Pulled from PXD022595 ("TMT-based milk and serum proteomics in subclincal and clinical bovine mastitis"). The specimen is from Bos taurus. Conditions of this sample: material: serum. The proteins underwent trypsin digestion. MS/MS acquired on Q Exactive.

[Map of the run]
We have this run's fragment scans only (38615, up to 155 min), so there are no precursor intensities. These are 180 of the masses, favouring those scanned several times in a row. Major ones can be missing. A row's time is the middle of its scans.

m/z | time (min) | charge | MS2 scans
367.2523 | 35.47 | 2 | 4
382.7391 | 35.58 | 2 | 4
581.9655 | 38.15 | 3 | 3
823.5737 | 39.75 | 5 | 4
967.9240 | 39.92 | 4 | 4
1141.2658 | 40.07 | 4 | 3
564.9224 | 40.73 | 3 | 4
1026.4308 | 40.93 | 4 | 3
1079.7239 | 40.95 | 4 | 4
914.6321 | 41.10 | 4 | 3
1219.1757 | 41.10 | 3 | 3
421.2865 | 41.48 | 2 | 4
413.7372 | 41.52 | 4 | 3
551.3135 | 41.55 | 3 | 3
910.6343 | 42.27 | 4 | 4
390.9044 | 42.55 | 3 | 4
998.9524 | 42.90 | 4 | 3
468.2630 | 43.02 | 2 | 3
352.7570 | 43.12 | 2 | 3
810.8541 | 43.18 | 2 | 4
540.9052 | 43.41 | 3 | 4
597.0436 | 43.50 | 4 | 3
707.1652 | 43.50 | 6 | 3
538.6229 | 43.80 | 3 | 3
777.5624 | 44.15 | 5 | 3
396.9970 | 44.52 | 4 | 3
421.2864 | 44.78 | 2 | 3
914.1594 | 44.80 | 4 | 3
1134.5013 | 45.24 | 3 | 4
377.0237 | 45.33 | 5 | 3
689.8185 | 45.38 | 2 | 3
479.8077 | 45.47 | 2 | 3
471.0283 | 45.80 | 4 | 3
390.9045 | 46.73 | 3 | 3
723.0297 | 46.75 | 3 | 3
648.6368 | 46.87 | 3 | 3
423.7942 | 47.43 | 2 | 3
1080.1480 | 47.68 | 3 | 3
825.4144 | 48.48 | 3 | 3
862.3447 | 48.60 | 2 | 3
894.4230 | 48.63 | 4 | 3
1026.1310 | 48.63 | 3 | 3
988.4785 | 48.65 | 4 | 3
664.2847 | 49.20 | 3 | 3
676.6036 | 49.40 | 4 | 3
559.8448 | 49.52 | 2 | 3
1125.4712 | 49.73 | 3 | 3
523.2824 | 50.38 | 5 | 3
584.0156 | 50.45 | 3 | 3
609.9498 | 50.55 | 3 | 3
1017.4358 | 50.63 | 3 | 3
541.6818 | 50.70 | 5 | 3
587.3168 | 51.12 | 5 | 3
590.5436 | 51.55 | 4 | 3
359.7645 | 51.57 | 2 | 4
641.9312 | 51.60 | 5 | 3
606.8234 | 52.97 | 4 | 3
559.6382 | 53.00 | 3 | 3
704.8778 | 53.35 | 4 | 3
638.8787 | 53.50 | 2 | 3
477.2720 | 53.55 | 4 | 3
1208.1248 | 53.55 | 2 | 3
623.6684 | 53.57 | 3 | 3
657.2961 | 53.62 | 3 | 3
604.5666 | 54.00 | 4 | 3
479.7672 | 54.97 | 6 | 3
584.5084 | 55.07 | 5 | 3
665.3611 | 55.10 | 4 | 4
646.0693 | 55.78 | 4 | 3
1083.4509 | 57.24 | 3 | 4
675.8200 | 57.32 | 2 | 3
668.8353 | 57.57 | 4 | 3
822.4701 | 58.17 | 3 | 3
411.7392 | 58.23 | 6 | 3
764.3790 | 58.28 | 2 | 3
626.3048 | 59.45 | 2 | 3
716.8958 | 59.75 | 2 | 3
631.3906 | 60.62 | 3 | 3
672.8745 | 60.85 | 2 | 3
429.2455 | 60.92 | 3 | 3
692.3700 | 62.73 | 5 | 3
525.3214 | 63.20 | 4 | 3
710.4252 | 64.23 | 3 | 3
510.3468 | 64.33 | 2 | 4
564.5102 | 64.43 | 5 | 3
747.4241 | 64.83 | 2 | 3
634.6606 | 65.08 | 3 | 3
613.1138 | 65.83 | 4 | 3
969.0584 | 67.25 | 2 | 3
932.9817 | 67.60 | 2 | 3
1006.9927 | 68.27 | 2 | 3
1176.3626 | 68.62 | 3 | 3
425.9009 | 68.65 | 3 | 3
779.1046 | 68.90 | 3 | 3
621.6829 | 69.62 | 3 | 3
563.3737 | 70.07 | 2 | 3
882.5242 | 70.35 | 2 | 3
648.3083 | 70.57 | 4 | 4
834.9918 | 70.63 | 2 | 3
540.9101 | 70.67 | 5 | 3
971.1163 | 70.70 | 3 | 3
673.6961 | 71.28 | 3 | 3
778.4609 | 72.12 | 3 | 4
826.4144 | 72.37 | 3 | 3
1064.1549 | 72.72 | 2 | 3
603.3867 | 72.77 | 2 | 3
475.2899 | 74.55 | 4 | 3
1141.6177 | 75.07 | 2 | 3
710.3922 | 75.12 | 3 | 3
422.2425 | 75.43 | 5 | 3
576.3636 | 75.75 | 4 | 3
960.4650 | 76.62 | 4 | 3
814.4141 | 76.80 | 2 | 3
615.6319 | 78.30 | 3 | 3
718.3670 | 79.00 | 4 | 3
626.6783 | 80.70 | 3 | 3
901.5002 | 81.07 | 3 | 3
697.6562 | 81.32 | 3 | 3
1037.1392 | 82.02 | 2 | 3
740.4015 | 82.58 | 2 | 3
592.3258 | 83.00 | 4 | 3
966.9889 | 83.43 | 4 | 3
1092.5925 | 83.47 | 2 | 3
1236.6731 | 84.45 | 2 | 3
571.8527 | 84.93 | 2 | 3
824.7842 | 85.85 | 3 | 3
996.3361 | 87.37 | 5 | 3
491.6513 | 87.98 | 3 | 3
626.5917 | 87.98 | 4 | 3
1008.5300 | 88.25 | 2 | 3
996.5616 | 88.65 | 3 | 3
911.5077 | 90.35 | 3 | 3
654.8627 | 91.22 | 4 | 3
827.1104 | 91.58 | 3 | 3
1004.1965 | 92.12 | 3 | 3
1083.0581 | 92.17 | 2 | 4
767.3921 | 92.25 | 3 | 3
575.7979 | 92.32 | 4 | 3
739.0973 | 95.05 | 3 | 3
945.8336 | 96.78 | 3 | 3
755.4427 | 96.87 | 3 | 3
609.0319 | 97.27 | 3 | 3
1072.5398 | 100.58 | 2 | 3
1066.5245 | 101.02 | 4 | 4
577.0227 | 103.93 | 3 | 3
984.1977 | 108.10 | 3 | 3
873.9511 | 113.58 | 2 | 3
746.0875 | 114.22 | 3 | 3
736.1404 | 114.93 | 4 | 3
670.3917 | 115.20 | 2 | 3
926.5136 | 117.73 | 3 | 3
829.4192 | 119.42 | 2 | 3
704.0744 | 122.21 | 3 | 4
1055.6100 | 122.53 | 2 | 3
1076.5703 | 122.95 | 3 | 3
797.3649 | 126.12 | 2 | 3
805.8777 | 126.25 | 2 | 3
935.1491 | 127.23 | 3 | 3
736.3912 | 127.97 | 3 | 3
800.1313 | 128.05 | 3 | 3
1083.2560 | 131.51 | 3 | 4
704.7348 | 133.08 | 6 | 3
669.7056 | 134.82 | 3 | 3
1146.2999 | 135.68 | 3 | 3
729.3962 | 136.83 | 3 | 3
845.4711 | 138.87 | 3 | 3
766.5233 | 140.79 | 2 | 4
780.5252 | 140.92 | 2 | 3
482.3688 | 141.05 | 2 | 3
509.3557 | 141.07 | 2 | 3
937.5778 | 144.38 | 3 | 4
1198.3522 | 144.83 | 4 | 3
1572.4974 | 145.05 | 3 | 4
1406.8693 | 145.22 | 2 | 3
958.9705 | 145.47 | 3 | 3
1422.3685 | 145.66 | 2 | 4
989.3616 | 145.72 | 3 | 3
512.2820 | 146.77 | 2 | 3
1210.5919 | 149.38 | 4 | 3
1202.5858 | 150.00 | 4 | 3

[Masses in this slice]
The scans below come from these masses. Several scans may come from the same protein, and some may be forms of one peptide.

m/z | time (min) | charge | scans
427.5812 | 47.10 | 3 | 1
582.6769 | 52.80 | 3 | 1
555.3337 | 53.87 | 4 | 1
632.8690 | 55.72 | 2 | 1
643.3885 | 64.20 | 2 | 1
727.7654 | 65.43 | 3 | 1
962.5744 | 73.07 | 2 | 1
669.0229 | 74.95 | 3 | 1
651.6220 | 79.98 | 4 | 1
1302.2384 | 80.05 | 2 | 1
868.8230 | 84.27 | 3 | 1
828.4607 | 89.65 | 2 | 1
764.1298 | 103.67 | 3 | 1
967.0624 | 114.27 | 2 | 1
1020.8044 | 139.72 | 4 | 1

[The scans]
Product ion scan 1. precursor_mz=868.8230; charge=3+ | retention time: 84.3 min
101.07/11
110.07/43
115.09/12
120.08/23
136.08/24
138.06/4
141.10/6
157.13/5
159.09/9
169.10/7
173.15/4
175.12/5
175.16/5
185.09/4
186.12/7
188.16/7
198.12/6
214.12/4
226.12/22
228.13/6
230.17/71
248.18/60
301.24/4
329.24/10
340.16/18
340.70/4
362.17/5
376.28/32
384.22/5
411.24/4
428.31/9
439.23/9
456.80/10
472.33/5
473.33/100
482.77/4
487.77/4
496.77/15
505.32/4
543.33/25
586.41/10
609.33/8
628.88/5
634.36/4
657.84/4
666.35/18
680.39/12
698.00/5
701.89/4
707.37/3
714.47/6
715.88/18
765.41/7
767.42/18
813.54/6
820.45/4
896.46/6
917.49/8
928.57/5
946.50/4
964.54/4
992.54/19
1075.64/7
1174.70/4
Proposed sequence: (tmt)-VVN(deam)HSPQPQNVVFDVQIPK(tmt)
Assignment confidence: secure, 99%
Next best: nothing close
Matched peaks: [(101.07, "imm Q"), (110.07, "imm H"), (120.08, "imm F"), (185.09, "SP internal"), (186.12, "NV-CO internal"), (198.12, "PQ-CO internal"), (214.12, "NV internal"), (226.12, "PQ internal"), (228.13, "VQ internal"), (230.17, "whole tag"), (301.24, "a1"), (329.24, "b1"), (340.16, "PQN internal"), (340.70, "b4²⁺"), (362.17, "VFD internal"), (376.28, "y1"), (384.22, "b5²⁺"), (428.31, "b2"), (439.23, "PQNV internal"), (473.33, "y2"), (487.77, "b7-H2O²⁺"), (496.77, "b7²⁺"), (543.33, "b3"), (586.41, "y3"), (609.33, "b9²⁺"), (657.84, "b10-NH3²⁺"), (666.35, "b10²⁺"), (680.39, "b4"), (707.37, "b11-NH3²⁺"), (714.47, "y4"), (715.88, "b11²⁺"), (765.41, "b12²⁺"), (767.42, "b5"), (813.54, "y5"), (896.46, "b14²⁺"), (928.57, "y6"), (964.54, "a7"), (992.54, "b7"), (1075.64, "y7"), (1174.70, "y8")]

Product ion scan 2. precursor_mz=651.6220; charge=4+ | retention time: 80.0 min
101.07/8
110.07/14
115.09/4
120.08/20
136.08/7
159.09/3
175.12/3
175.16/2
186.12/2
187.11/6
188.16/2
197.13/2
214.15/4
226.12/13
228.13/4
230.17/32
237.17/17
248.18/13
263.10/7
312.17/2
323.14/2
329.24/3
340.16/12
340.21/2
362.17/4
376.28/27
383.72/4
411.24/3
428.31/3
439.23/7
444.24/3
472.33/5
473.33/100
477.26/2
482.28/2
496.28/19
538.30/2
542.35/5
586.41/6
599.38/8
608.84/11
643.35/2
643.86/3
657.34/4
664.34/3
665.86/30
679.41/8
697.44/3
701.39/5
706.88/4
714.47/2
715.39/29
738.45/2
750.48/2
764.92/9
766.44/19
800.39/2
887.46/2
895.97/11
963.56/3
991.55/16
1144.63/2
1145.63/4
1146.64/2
Compared with scan 1, the neutral mass is about 0.99 Da lighter. The peaks in common include scan 1's b1, b2, y1, y2, y3 and y4. Shifted by that mass, divided by the ion's charge: that scan's b3 to 542.35, b4 to 679.41, b4²⁺ to 340.21, b5 to 766.44, b5²⁺ to 383.72.
Proposed sequence: (tmt)-VVNHSPQPQNVVFDVQIPK(tmt)
Assignment confidence: secure, 99%
Next best: nothing close
Matched peaks: [(101.07, "imm Q"), (110.07, "imm H"), (120.08, "imm F"), (226.12, "PQ internal"), (228.13, "VQ internal"), (230.17, "whole tag"), (237.17, "y2²⁺"), (263.10, "FD internal"), (329.24, "b1"), (340.16, "PQN internal"), (340.21, "b4²⁺"), (362.17, "VFD internal"), (376.28, "y1"), (383.72, "b5²⁺"), (428.31, "b2"), (439.23, "PQNV internal"), (473.33, "y2"), (496.28, "b7²⁺"), (538.30, "PQNVV internal"), (542.35, "b3"), (586.41, "y3"), (608.84, "b9²⁺"), (657.34, "b10-NH3²⁺"), (664.34, "PQPQNV internal"), (665.86, "b10²⁺"), (679.41, "b4"), (697.44, "y4-NH3"), (706.88, "b11-NH3²⁺"), (714.47, "y4"), (715.39, "b11²⁺"), (738.45, "a5"), (764.92, "b12²⁺"), (766.44, "b5"), (887.46, "b14-NH3²⁺"), (895.97, "b14²⁺"), (963.56, "a7"), (991.55, "b7")]

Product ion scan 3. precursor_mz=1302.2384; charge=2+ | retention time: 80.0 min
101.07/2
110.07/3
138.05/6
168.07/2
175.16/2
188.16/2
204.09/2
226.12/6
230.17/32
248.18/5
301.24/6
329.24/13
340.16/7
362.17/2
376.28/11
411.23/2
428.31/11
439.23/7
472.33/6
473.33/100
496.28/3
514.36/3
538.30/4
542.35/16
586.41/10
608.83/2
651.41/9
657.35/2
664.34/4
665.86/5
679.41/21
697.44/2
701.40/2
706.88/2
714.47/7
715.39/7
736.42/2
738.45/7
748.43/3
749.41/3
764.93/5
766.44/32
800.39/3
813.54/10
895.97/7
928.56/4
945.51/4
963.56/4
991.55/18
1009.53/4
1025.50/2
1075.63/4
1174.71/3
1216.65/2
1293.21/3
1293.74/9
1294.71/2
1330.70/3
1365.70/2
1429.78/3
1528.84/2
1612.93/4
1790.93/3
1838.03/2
The same neutral mass as scan 2, at another charge and at about the same time. The peaks in common include scan 2's b10²⁺, b11²⁺, b12²⁺, b14²⁺, y1, y2, y3 and y4.
Proposed sequence: (tmt)-VVNHSPQPQNVVFDVQIPK(tmt)
Assignment confidence: secure, 99%
Next best: nothing close
Matched peaks: [(101.07, "imm Q"), (110.07, "imm H"), (226.12, "PQ internal"), (230.17, "whole tag"), (301.24, "a1"), (329.24, "b1"), (340.16, "PQN internal"), (362.17, "VFD internal"), (376.28, "y1"), (428.31, "b2"), (439.23, "PQNV internal"), (473.33, "y2"), (514.36, "a3"), (538.30, "PQNVV internal"), (542.35, "b3"), (586.41, "y3"), (608.83, "b9²⁺"), (651.41, "a4"), (657.35, "b10-NH3²⁺"), (664.34, "PQPQNV internal"), (665.86, "b10²⁺"), (679.41, "b4"), (697.44, "y4-NH3"), (706.88, "b11-NH3²⁺"), (714.47, "y4"), (715.39, "b11²⁺"), (738.45, "a5"), (748.43, "b5-H2O"), (749.41, "b5-NH3"), (764.93, "b12²⁺"), (766.44, "b5"), (813.54, "y5"), (895.97, "b14²⁺"), (928.56, "y6"), (945.51, "b15²⁺"), (963.56, "a7"), (991.55, "b7"), (1009.53, "b16²⁺"), (1075.63, "y7"), (1174.71, "y8"), (1330.70, "b10"), (1429.78, "b11"), (1528.84, "b12"), (1612.93, "y12"), (1790.93, "b14"), (1838.03, "y14")]

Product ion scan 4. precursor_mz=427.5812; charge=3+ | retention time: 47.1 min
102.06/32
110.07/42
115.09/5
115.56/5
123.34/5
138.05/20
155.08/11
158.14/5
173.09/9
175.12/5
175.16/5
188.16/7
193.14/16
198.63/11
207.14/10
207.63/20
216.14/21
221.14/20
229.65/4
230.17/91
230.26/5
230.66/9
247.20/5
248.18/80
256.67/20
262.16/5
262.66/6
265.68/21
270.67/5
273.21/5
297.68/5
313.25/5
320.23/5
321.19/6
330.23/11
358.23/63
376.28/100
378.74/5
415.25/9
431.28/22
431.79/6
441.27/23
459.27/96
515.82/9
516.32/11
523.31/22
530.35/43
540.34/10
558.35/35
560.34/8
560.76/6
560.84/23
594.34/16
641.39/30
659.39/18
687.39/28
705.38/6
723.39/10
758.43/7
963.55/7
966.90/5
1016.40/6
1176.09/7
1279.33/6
Proposed sequence: (tmt)-QTVEAM(ox)K(tmt)
Assignment confidence: secure, 99%
Next best: nothing close
Matched peaks: [(102.06, "imm E"), (230.17, "whole tag"), (262.16, "y2²⁺"), (265.68, "y3-CH4SO²⁺"), (297.68, "y3²⁺"), (330.23, "a1"), (358.23, "b1"), (376.28, "y1"), (431.28, "a2"), (441.27, "b2-H2O"), (459.27, "b2"), (523.31, "y2"), (530.35, "a3"), (540.34, "b3-H2O"), (558.35, "b3"), (594.34, "y3"), (659.39, "a4"), (687.39, "b4"), (705.38, "y4-H2O"), (723.39, "y4"), (758.43, "b5")]

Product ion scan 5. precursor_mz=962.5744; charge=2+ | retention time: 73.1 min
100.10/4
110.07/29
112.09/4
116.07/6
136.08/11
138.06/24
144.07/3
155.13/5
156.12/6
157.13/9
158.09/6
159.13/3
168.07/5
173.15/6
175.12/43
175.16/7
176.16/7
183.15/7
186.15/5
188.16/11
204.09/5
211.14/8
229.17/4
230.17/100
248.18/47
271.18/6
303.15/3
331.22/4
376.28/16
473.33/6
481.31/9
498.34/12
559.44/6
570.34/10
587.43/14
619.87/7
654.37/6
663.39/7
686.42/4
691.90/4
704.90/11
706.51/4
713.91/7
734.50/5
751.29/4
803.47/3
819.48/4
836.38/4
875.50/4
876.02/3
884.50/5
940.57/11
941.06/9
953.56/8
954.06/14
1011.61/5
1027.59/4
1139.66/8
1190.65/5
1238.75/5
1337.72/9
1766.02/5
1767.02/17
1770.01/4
Proposed sequence: (tmt)-K(tmt)FYNQVSTPLLR
Assignment confidence: secure, 99%
Next best: nothing close
Matched peaks: [(112.09, "imm R-NH3"), (136.08, "imm Y"), (158.09, "y1-NH3"), (175.12, "y1"), (230.17, "whole tag"), (271.18, "y2-NH3"), (481.31, "y4-NH3"), (498.34, "y4"), (559.44, "a1"), (587.43, "b1"), (619.87, "b6²⁺"), (654.37, "b7-H2O²⁺"), (663.39, "b7²⁺"), (686.42, "y6"), (704.90, "b8-H2O²⁺"), (706.51, "a2"), (713.91, "b8²⁺"), (734.50, "b2"), (953.56, "precursor-H2O²⁺"), (954.06, "precursor-NH3²⁺"), (1011.61, "b4"), (1027.59, "y9"), (1139.66, "b5"), (1190.65, "y10"), (1238.75, "b6"), (1337.72, "y11")]

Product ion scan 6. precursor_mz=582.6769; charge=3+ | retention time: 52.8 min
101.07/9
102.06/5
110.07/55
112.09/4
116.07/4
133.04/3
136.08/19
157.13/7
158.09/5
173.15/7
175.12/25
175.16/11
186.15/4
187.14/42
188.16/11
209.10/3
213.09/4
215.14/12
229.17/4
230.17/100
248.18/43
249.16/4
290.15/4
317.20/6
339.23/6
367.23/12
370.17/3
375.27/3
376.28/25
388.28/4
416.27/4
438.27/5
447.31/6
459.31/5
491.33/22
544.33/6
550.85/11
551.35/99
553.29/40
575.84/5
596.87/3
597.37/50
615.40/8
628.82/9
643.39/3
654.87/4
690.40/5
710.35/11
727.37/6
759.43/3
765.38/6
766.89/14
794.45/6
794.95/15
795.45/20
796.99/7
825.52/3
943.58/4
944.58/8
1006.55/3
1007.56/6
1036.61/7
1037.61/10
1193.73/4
Proposed sequence: (tmt)-HADPDFTK(tmt)K(tmt)
Assignment confidence: secure, 98%
Next best: nothing close
Matched peaks: [(110.07, "imm H"), (230.17, "whole tag"), (339.23, "a1"), (367.23, "b1"), (376.28, "y1"), (438.27, "b2"), (491.33, "y4²⁺"), (553.29, "b3"), (597.37, "y6²⁺"), (690.40, "y8²⁺"), (1193.73, "y6")]

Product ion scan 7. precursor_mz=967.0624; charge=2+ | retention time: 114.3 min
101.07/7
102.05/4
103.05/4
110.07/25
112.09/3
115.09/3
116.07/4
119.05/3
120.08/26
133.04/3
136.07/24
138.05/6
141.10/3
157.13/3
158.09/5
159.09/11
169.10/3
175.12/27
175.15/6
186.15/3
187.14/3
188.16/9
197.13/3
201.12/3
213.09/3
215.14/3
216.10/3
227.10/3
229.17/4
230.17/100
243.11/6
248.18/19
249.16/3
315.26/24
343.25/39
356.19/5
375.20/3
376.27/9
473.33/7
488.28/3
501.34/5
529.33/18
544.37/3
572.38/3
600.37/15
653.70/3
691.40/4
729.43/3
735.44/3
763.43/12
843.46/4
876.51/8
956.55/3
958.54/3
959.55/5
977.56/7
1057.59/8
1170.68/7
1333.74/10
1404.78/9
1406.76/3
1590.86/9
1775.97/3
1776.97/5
Proposed sequence: (tmt)-LWAYLTINQLLAER
Assignment confidence: secure, 99%
Next best: nothing close
Matched peaks: [(101.07, "imm Q"), (102.05, "imm E"), (112.09, "imm R-NH3"), (136.07, "imm Y"), (158.09, "y1-NH3"), (159.09, "imm W"), (175.12, "y1"), (187.14, "LT-CO internal"), (197.13, "LT-H2O internal"), (215.14, "LT internal"), (230.17, "whole tag"), (243.11, "NQ internal"), (315.26, "a1"), (343.25, "b1"), (356.19, "INQ internal"), (375.20, "y3"), (488.28, "y4"), (501.34, "a2"), (529.33, "b2"), (572.38, "a3"), (600.37, "b3"), (729.43, "y6"), (735.44, "a4"), (763.43, "b4"), (843.46, "y7"), (876.51, "b5"), (956.55, "y8"), (958.54, "precursor-NH3²⁺"), (959.55, "b6-H2O"), (977.56, "b6"), (1057.59, "y9"), (1170.68, "y10"), (1333.74, "y11"), (1404.78, "y12"), (1590.86, "y13")]

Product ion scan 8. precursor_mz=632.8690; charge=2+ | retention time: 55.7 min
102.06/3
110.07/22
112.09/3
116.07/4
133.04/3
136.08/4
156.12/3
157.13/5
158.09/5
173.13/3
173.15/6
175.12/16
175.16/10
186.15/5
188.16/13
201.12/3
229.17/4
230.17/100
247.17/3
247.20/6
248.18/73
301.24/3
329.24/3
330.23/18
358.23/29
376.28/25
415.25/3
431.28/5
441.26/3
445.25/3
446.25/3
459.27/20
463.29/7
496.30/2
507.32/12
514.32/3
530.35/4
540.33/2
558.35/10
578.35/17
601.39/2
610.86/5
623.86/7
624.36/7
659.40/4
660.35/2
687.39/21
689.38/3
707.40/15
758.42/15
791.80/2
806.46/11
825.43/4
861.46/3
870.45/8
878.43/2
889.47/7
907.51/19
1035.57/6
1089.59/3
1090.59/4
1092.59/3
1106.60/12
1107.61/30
Against scan 4, the neutral mass is about 16.00 Da lighter. Recurring here: scan 4's b1, b2, b3, b4, b5 and y1. Shifted by that mass: that scan's y2 to 507.32, y3 to 578.35, y4 to 707.40.
Proposed sequence: (tmt)-QTVEAMK(tmt)
Assignment confidence: secure, 99%
Next best: nothing close
Matched peaks: [(102.06, "imm E"), (230.17, "whole tag"), (330.23, "a1"), (358.23, "b1"), (376.28, "y1"), (431.28, "a2"), (441.26, "b2-H2O"), (445.25, "y6-H2O²⁺"), (459.27, "b2"), (507.32, "y2"), (530.35, "a3"), (540.33, "b3-H2O"), (558.35, "b3"), (578.35, "y3"), (623.86, "precursor-H2O²⁺"), (624.36, "precursor-NH3²⁺"), (687.39, "b4"), (689.38, "y4-H2O"), (707.40, "y4"), (758.42, "b5"), (806.46, "y5"), (889.47, "b6"), (907.51, "y6")]

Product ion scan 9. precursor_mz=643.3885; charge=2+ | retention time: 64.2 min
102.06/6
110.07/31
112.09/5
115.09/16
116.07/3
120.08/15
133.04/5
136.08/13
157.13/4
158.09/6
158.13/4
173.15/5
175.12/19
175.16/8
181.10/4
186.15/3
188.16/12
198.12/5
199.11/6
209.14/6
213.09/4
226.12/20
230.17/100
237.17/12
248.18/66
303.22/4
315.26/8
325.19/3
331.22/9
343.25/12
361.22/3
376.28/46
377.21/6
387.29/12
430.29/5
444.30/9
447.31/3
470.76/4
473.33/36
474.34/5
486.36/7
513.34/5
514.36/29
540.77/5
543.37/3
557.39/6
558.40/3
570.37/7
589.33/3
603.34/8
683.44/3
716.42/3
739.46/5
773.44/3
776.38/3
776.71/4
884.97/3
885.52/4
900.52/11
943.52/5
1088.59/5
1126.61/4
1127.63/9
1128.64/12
Proposed sequence: (tmt)-LMELGHK(tmt)
Assignment confidence: probable, 95%
Next best: nothing close
Matched peaks: [(102.06, "imm E"), (110.07, "imm H"), (230.17, "whole tag"), (315.26, "a1"), (343.25, "b1"), (376.28, "y1"), (513.34, "y2"), (603.34, "b3"), (683.44, "y4"), (716.42, "b4"), (773.44, "b5"), (943.52, "y6")]

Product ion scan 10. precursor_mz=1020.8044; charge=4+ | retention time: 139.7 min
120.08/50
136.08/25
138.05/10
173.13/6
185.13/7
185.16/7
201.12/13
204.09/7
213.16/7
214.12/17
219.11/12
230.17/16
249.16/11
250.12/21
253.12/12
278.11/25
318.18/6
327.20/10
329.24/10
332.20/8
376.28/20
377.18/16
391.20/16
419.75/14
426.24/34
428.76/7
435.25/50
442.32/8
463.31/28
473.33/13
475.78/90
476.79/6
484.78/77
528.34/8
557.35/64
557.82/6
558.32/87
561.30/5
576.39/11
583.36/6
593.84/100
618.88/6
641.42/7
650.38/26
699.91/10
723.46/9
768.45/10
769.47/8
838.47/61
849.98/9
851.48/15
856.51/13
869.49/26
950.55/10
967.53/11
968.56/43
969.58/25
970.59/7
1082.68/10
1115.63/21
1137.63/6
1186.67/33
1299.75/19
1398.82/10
Proposed sequence: (tmt)-LGQLQSIITATSANAELVLETLAEMDGLEDFLSK(tmt) isolated at M+1
Assignment confidence: probable, 90%
Next best: nothing close
Matched peaks: [(120.08, "imm F"), (230.17, "whole tag"), (376.28, "y1"), (419.75, "y5²⁺"), (463.31, "y2"), (528.34, "b3"), (576.39, "y3"), (641.42, "b4"), (723.46, "y4"), (769.47, "b5"), (856.51, "b6"), (967.53, "y6"), (1082.68, "b8"), (1137.63, "y8")]

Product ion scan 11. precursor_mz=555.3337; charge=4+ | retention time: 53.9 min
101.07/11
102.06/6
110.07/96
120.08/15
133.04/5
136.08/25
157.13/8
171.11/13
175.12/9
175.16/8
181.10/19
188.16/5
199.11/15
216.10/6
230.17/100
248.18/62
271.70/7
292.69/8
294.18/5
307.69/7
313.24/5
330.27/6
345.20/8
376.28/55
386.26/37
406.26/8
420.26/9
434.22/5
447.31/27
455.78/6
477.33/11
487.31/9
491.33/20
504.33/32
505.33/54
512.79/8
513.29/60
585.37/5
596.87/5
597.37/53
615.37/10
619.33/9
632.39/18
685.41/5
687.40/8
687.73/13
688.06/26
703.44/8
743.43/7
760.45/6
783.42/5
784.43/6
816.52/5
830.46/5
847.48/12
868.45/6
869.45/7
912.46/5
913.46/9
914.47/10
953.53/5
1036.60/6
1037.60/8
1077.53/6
Relative to scan 6, the neutral mass is about 472.30 Da heavier. Shared peaks include scan 6's y1, y4²⁺ and y6²⁺.
Proposed sequence: (tmt)-DK(tmt)HADPDFTK(tmt)K(tmt)
Assignment confidence: probable, 90%
Next best: nothing close
Matched peaks: [(110.07, "imm H"), (120.08, "imm F"), (230.17, "whole tag"), (345.20, "b1"), (376.28, "y1"), (420.26, "b3²⁺"), (455.78, "b4²⁺"), (491.33, "y4²⁺"), (513.29, "b5²⁺"), (597.37, "y6²⁺"), (619.33, "b7²⁺")]

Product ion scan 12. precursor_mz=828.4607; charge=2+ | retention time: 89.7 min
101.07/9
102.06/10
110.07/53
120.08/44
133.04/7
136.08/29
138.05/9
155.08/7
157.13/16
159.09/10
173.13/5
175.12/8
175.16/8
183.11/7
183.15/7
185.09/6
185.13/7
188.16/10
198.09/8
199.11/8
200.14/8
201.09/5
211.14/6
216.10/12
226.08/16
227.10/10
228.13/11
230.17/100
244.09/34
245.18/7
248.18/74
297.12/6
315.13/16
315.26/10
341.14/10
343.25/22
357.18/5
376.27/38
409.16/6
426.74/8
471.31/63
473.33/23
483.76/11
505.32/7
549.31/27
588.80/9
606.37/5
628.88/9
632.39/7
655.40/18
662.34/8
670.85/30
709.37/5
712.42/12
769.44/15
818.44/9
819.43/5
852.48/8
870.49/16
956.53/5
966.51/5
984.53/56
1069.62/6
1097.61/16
Proposed sequence: (tmt)-IQPSGGTNINEALL
Assignment confidence: secure, 99%
Next best: nothing close
Matched peaks: [(101.07, "imm Q"), (102.06, "imm E"), (198.09, "GGT-H2O internal"), (216.10, "GGT internal"), (230.17, "whole tag"), (245.18, "y2"), (297.12, "NEA-H2O internal"), (315.13, "NEA internal"), (315.26, "a1"), (343.25, "b1"), (357.18, "INE internal"), (471.31, "b2"), (655.40, "b4"), (712.42, "b5"), (769.44, "b6"), (852.48, "b7-H2O"), (870.49, "b7"), (956.53, "a8"), (966.51, "b8-H2O"), (984.53, "b8"), (1069.62, "a9"), (1097.61, "b9")]

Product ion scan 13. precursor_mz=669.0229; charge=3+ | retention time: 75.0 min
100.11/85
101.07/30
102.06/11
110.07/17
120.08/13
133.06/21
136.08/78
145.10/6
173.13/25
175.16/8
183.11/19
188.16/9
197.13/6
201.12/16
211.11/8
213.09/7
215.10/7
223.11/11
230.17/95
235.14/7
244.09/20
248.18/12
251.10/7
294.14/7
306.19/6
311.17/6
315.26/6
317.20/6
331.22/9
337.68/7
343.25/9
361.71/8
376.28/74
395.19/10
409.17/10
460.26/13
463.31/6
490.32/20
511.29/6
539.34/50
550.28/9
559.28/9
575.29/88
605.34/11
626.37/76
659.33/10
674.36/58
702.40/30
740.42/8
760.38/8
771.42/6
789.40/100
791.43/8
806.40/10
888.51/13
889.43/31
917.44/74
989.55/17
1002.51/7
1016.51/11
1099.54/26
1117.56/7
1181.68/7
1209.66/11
Proposed sequence: (tmt)-TEDVDQVTVYSYK(tmt)
Assignment confidence: secure, 99%
Next best: nothing close
Matched peaks: [(101.07, "imm Q"), (102.06, "imm E"), (136.08, "imm Y"), (173.13, "VT-CO internal"), (183.11, "VT-H2O internal"), (201.12, "VT internal"), (215.10, "DV internal"), (223.11, "YS-CO internal"), (230.17, "whole tag"), (244.09, "DQ internal"), (251.10, "YS internal"), (331.22, "b1"), (376.28, "y1"), (460.26, "b2"), (539.34, "y2"), (575.29, "b3"), (626.37, "y3"), (674.36, "b4"), (771.42, "y4-H2O"), (888.51, "y5"), (917.44, "b6"), (989.55, "y6"), (1016.51, "b7"), (1099.54, "b8-H2O"), (1117.56, "b8")]
Looks chimeric with: (tmt)-NWETEITAQPDGGK(tmt), charge 3, m/z 668.69; its peaks: y3 490.32, y4 605.34, b3 659.33, y5 702.40, b4 760.38, b5 889.43, b6 1002.51

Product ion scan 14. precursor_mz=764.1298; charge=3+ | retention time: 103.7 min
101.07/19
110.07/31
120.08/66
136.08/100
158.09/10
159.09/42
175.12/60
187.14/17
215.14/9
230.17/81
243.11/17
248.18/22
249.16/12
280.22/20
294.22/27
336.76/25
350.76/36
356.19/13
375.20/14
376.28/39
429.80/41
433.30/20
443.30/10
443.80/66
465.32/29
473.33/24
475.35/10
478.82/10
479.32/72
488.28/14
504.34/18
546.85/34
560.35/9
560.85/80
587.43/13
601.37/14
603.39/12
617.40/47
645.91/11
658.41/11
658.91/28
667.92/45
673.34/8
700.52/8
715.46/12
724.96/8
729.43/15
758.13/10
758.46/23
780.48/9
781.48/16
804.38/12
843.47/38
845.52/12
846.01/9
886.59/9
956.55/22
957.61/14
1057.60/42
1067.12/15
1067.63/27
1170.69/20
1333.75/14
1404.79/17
Against scan 7, this peptide measures about 357.26 Da heavier. Shared peaks include that scan's y4, y6, y7, y8, y9, y10, y11 and y12. Shifted by that mass: scan 7's b1 to 700.52 (b2 here), b2 to 886.59 (b3 here).
Proposed sequence: (tmt)-K(tmt)LWAYLTINQLLAER
Assignment confidence: secure, 99%
Next best: nothing close
Matched peaks: [(101.07, "imm Q"), (136.08, "imm Y"), (158.09, "y1-NH3"), (159.09, "imm W"), (175.12, "y1"), (187.14, "LT-CO internal"), (215.14, "LT internal"), (230.17, "whole tag"), (243.11, "NQ internal"), (294.22, "b1²⁺"), (350.76, "b2²⁺"), (356.19, "INQ internal"), (375.20, "y3"), (443.80, "b3²⁺"), (479.32, "b4²⁺"), (488.28, "y4"), (560.85, "b5²⁺"), (587.43, "b1"), (601.37, "y5"), (617.40, "b6²⁺"), (658.91, "b7-H2O²⁺"), (667.92, "b7²⁺"), (700.52, "b2"), (715.46, "b8-H2O²⁺"), (729.43, "y6"), (758.13, "precursor-H2O³⁺"), (758.46, "precursor-NH3³⁺"), (781.48, "b9²⁺"), (843.47, "y7"), (845.52, "b10²⁺"), (886.59, "b3"), (956.55, "y8"), (1057.60, "y9"), (1170.69, "y10"), (1333.75, "y11"), (1404.79, "y12")]

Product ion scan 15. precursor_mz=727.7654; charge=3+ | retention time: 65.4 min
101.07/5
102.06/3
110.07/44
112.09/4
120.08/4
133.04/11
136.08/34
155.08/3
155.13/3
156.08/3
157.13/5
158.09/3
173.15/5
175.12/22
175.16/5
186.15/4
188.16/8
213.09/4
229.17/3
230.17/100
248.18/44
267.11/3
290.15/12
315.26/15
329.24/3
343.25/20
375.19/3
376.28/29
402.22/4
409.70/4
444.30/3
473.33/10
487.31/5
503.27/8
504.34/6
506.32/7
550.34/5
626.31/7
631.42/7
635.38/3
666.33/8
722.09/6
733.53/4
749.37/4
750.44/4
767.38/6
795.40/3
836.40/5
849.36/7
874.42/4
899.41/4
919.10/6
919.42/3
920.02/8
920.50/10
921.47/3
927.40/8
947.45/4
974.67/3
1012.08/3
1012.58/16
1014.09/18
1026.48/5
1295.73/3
Proposed sequence: (tmt)-IYGNQDTSVQLK(tmt)K(tmt)
Assignment confidence: secure, 99%
Next best: nothing close
Matched peaks: [(101.07, "imm Q"), (136.08, "imm Y"), (230.17, "whole tag"), (315.26, "a1"), (343.25, "b1"), (376.28, "y1"), (506.32, "b2"), (631.42, "y7²⁺"), (722.09, "precursor-NH3³⁺"), (733.53, "y2"), (920.02, "y12²⁺"), (974.67, "y4")]

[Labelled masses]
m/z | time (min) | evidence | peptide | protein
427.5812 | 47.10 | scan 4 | (tmt)-QTVEAM(ox)K(tmt) | ITIH2
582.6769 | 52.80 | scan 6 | (tmt)-HADPDFTK(tmt)K(tmt) | ITIH2
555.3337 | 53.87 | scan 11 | (tmt)-DK(tmt)HADPDFTK(tmt)K(tmt) | ITIH2
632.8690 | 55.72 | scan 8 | (tmt)-QTVEAMK(tmt) | ITIH2
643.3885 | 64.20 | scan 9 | (tmt)-LMELGHK(tmt) | GLYCAM1
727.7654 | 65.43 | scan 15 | (tmt)-IYGNQDTSVQLK(tmt)K(tmt) | ITIH2
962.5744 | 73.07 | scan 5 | (tmt)-K(tmt)FYNQVSTPLLR | ITIH2
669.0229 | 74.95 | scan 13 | (tmt)-TEDVDQVTVYSYK(tmt) | ITIH2
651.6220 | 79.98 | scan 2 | (tmt)-VVNHSPQPQNVVFDVQIPK(tmt) | ITIH2
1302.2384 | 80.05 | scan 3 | (tmt)-VVNHSPQPQNVVFDVQIPK(tmt) | ITIH2
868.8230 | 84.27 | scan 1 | (tmt)-VVN(deam)HSPQPQNVVFDVQIPK(tmt) | ITIH2
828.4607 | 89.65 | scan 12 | (tmt)-IQPSGGTNINEALL | ITIH2
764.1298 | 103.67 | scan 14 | (tmt)-K(tmt)LWAYLTINQLLAER | ITIH2
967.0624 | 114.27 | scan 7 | (tmt)-LWAYLTINQLLAER | ITIH2
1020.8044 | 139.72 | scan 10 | (tmt)-LGQLQSIITATSANAELVLETLAEMDGLEDFLSK(tmt) isolated at M+1 | ITIH2

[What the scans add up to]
- Scans 1, 2, 3, 4, 5, 6, 7, 8, 10, 11, 12, 13, 14 and 15: 11 peptides of Inter-alpha-trypsin inhibitor heavy chain 2 (ITIH2, A0AAA9RW75). These scans cover residues 137-149, 167-185, 401-407, 453-466, 549-572 and 611-669 of its 1019 residues.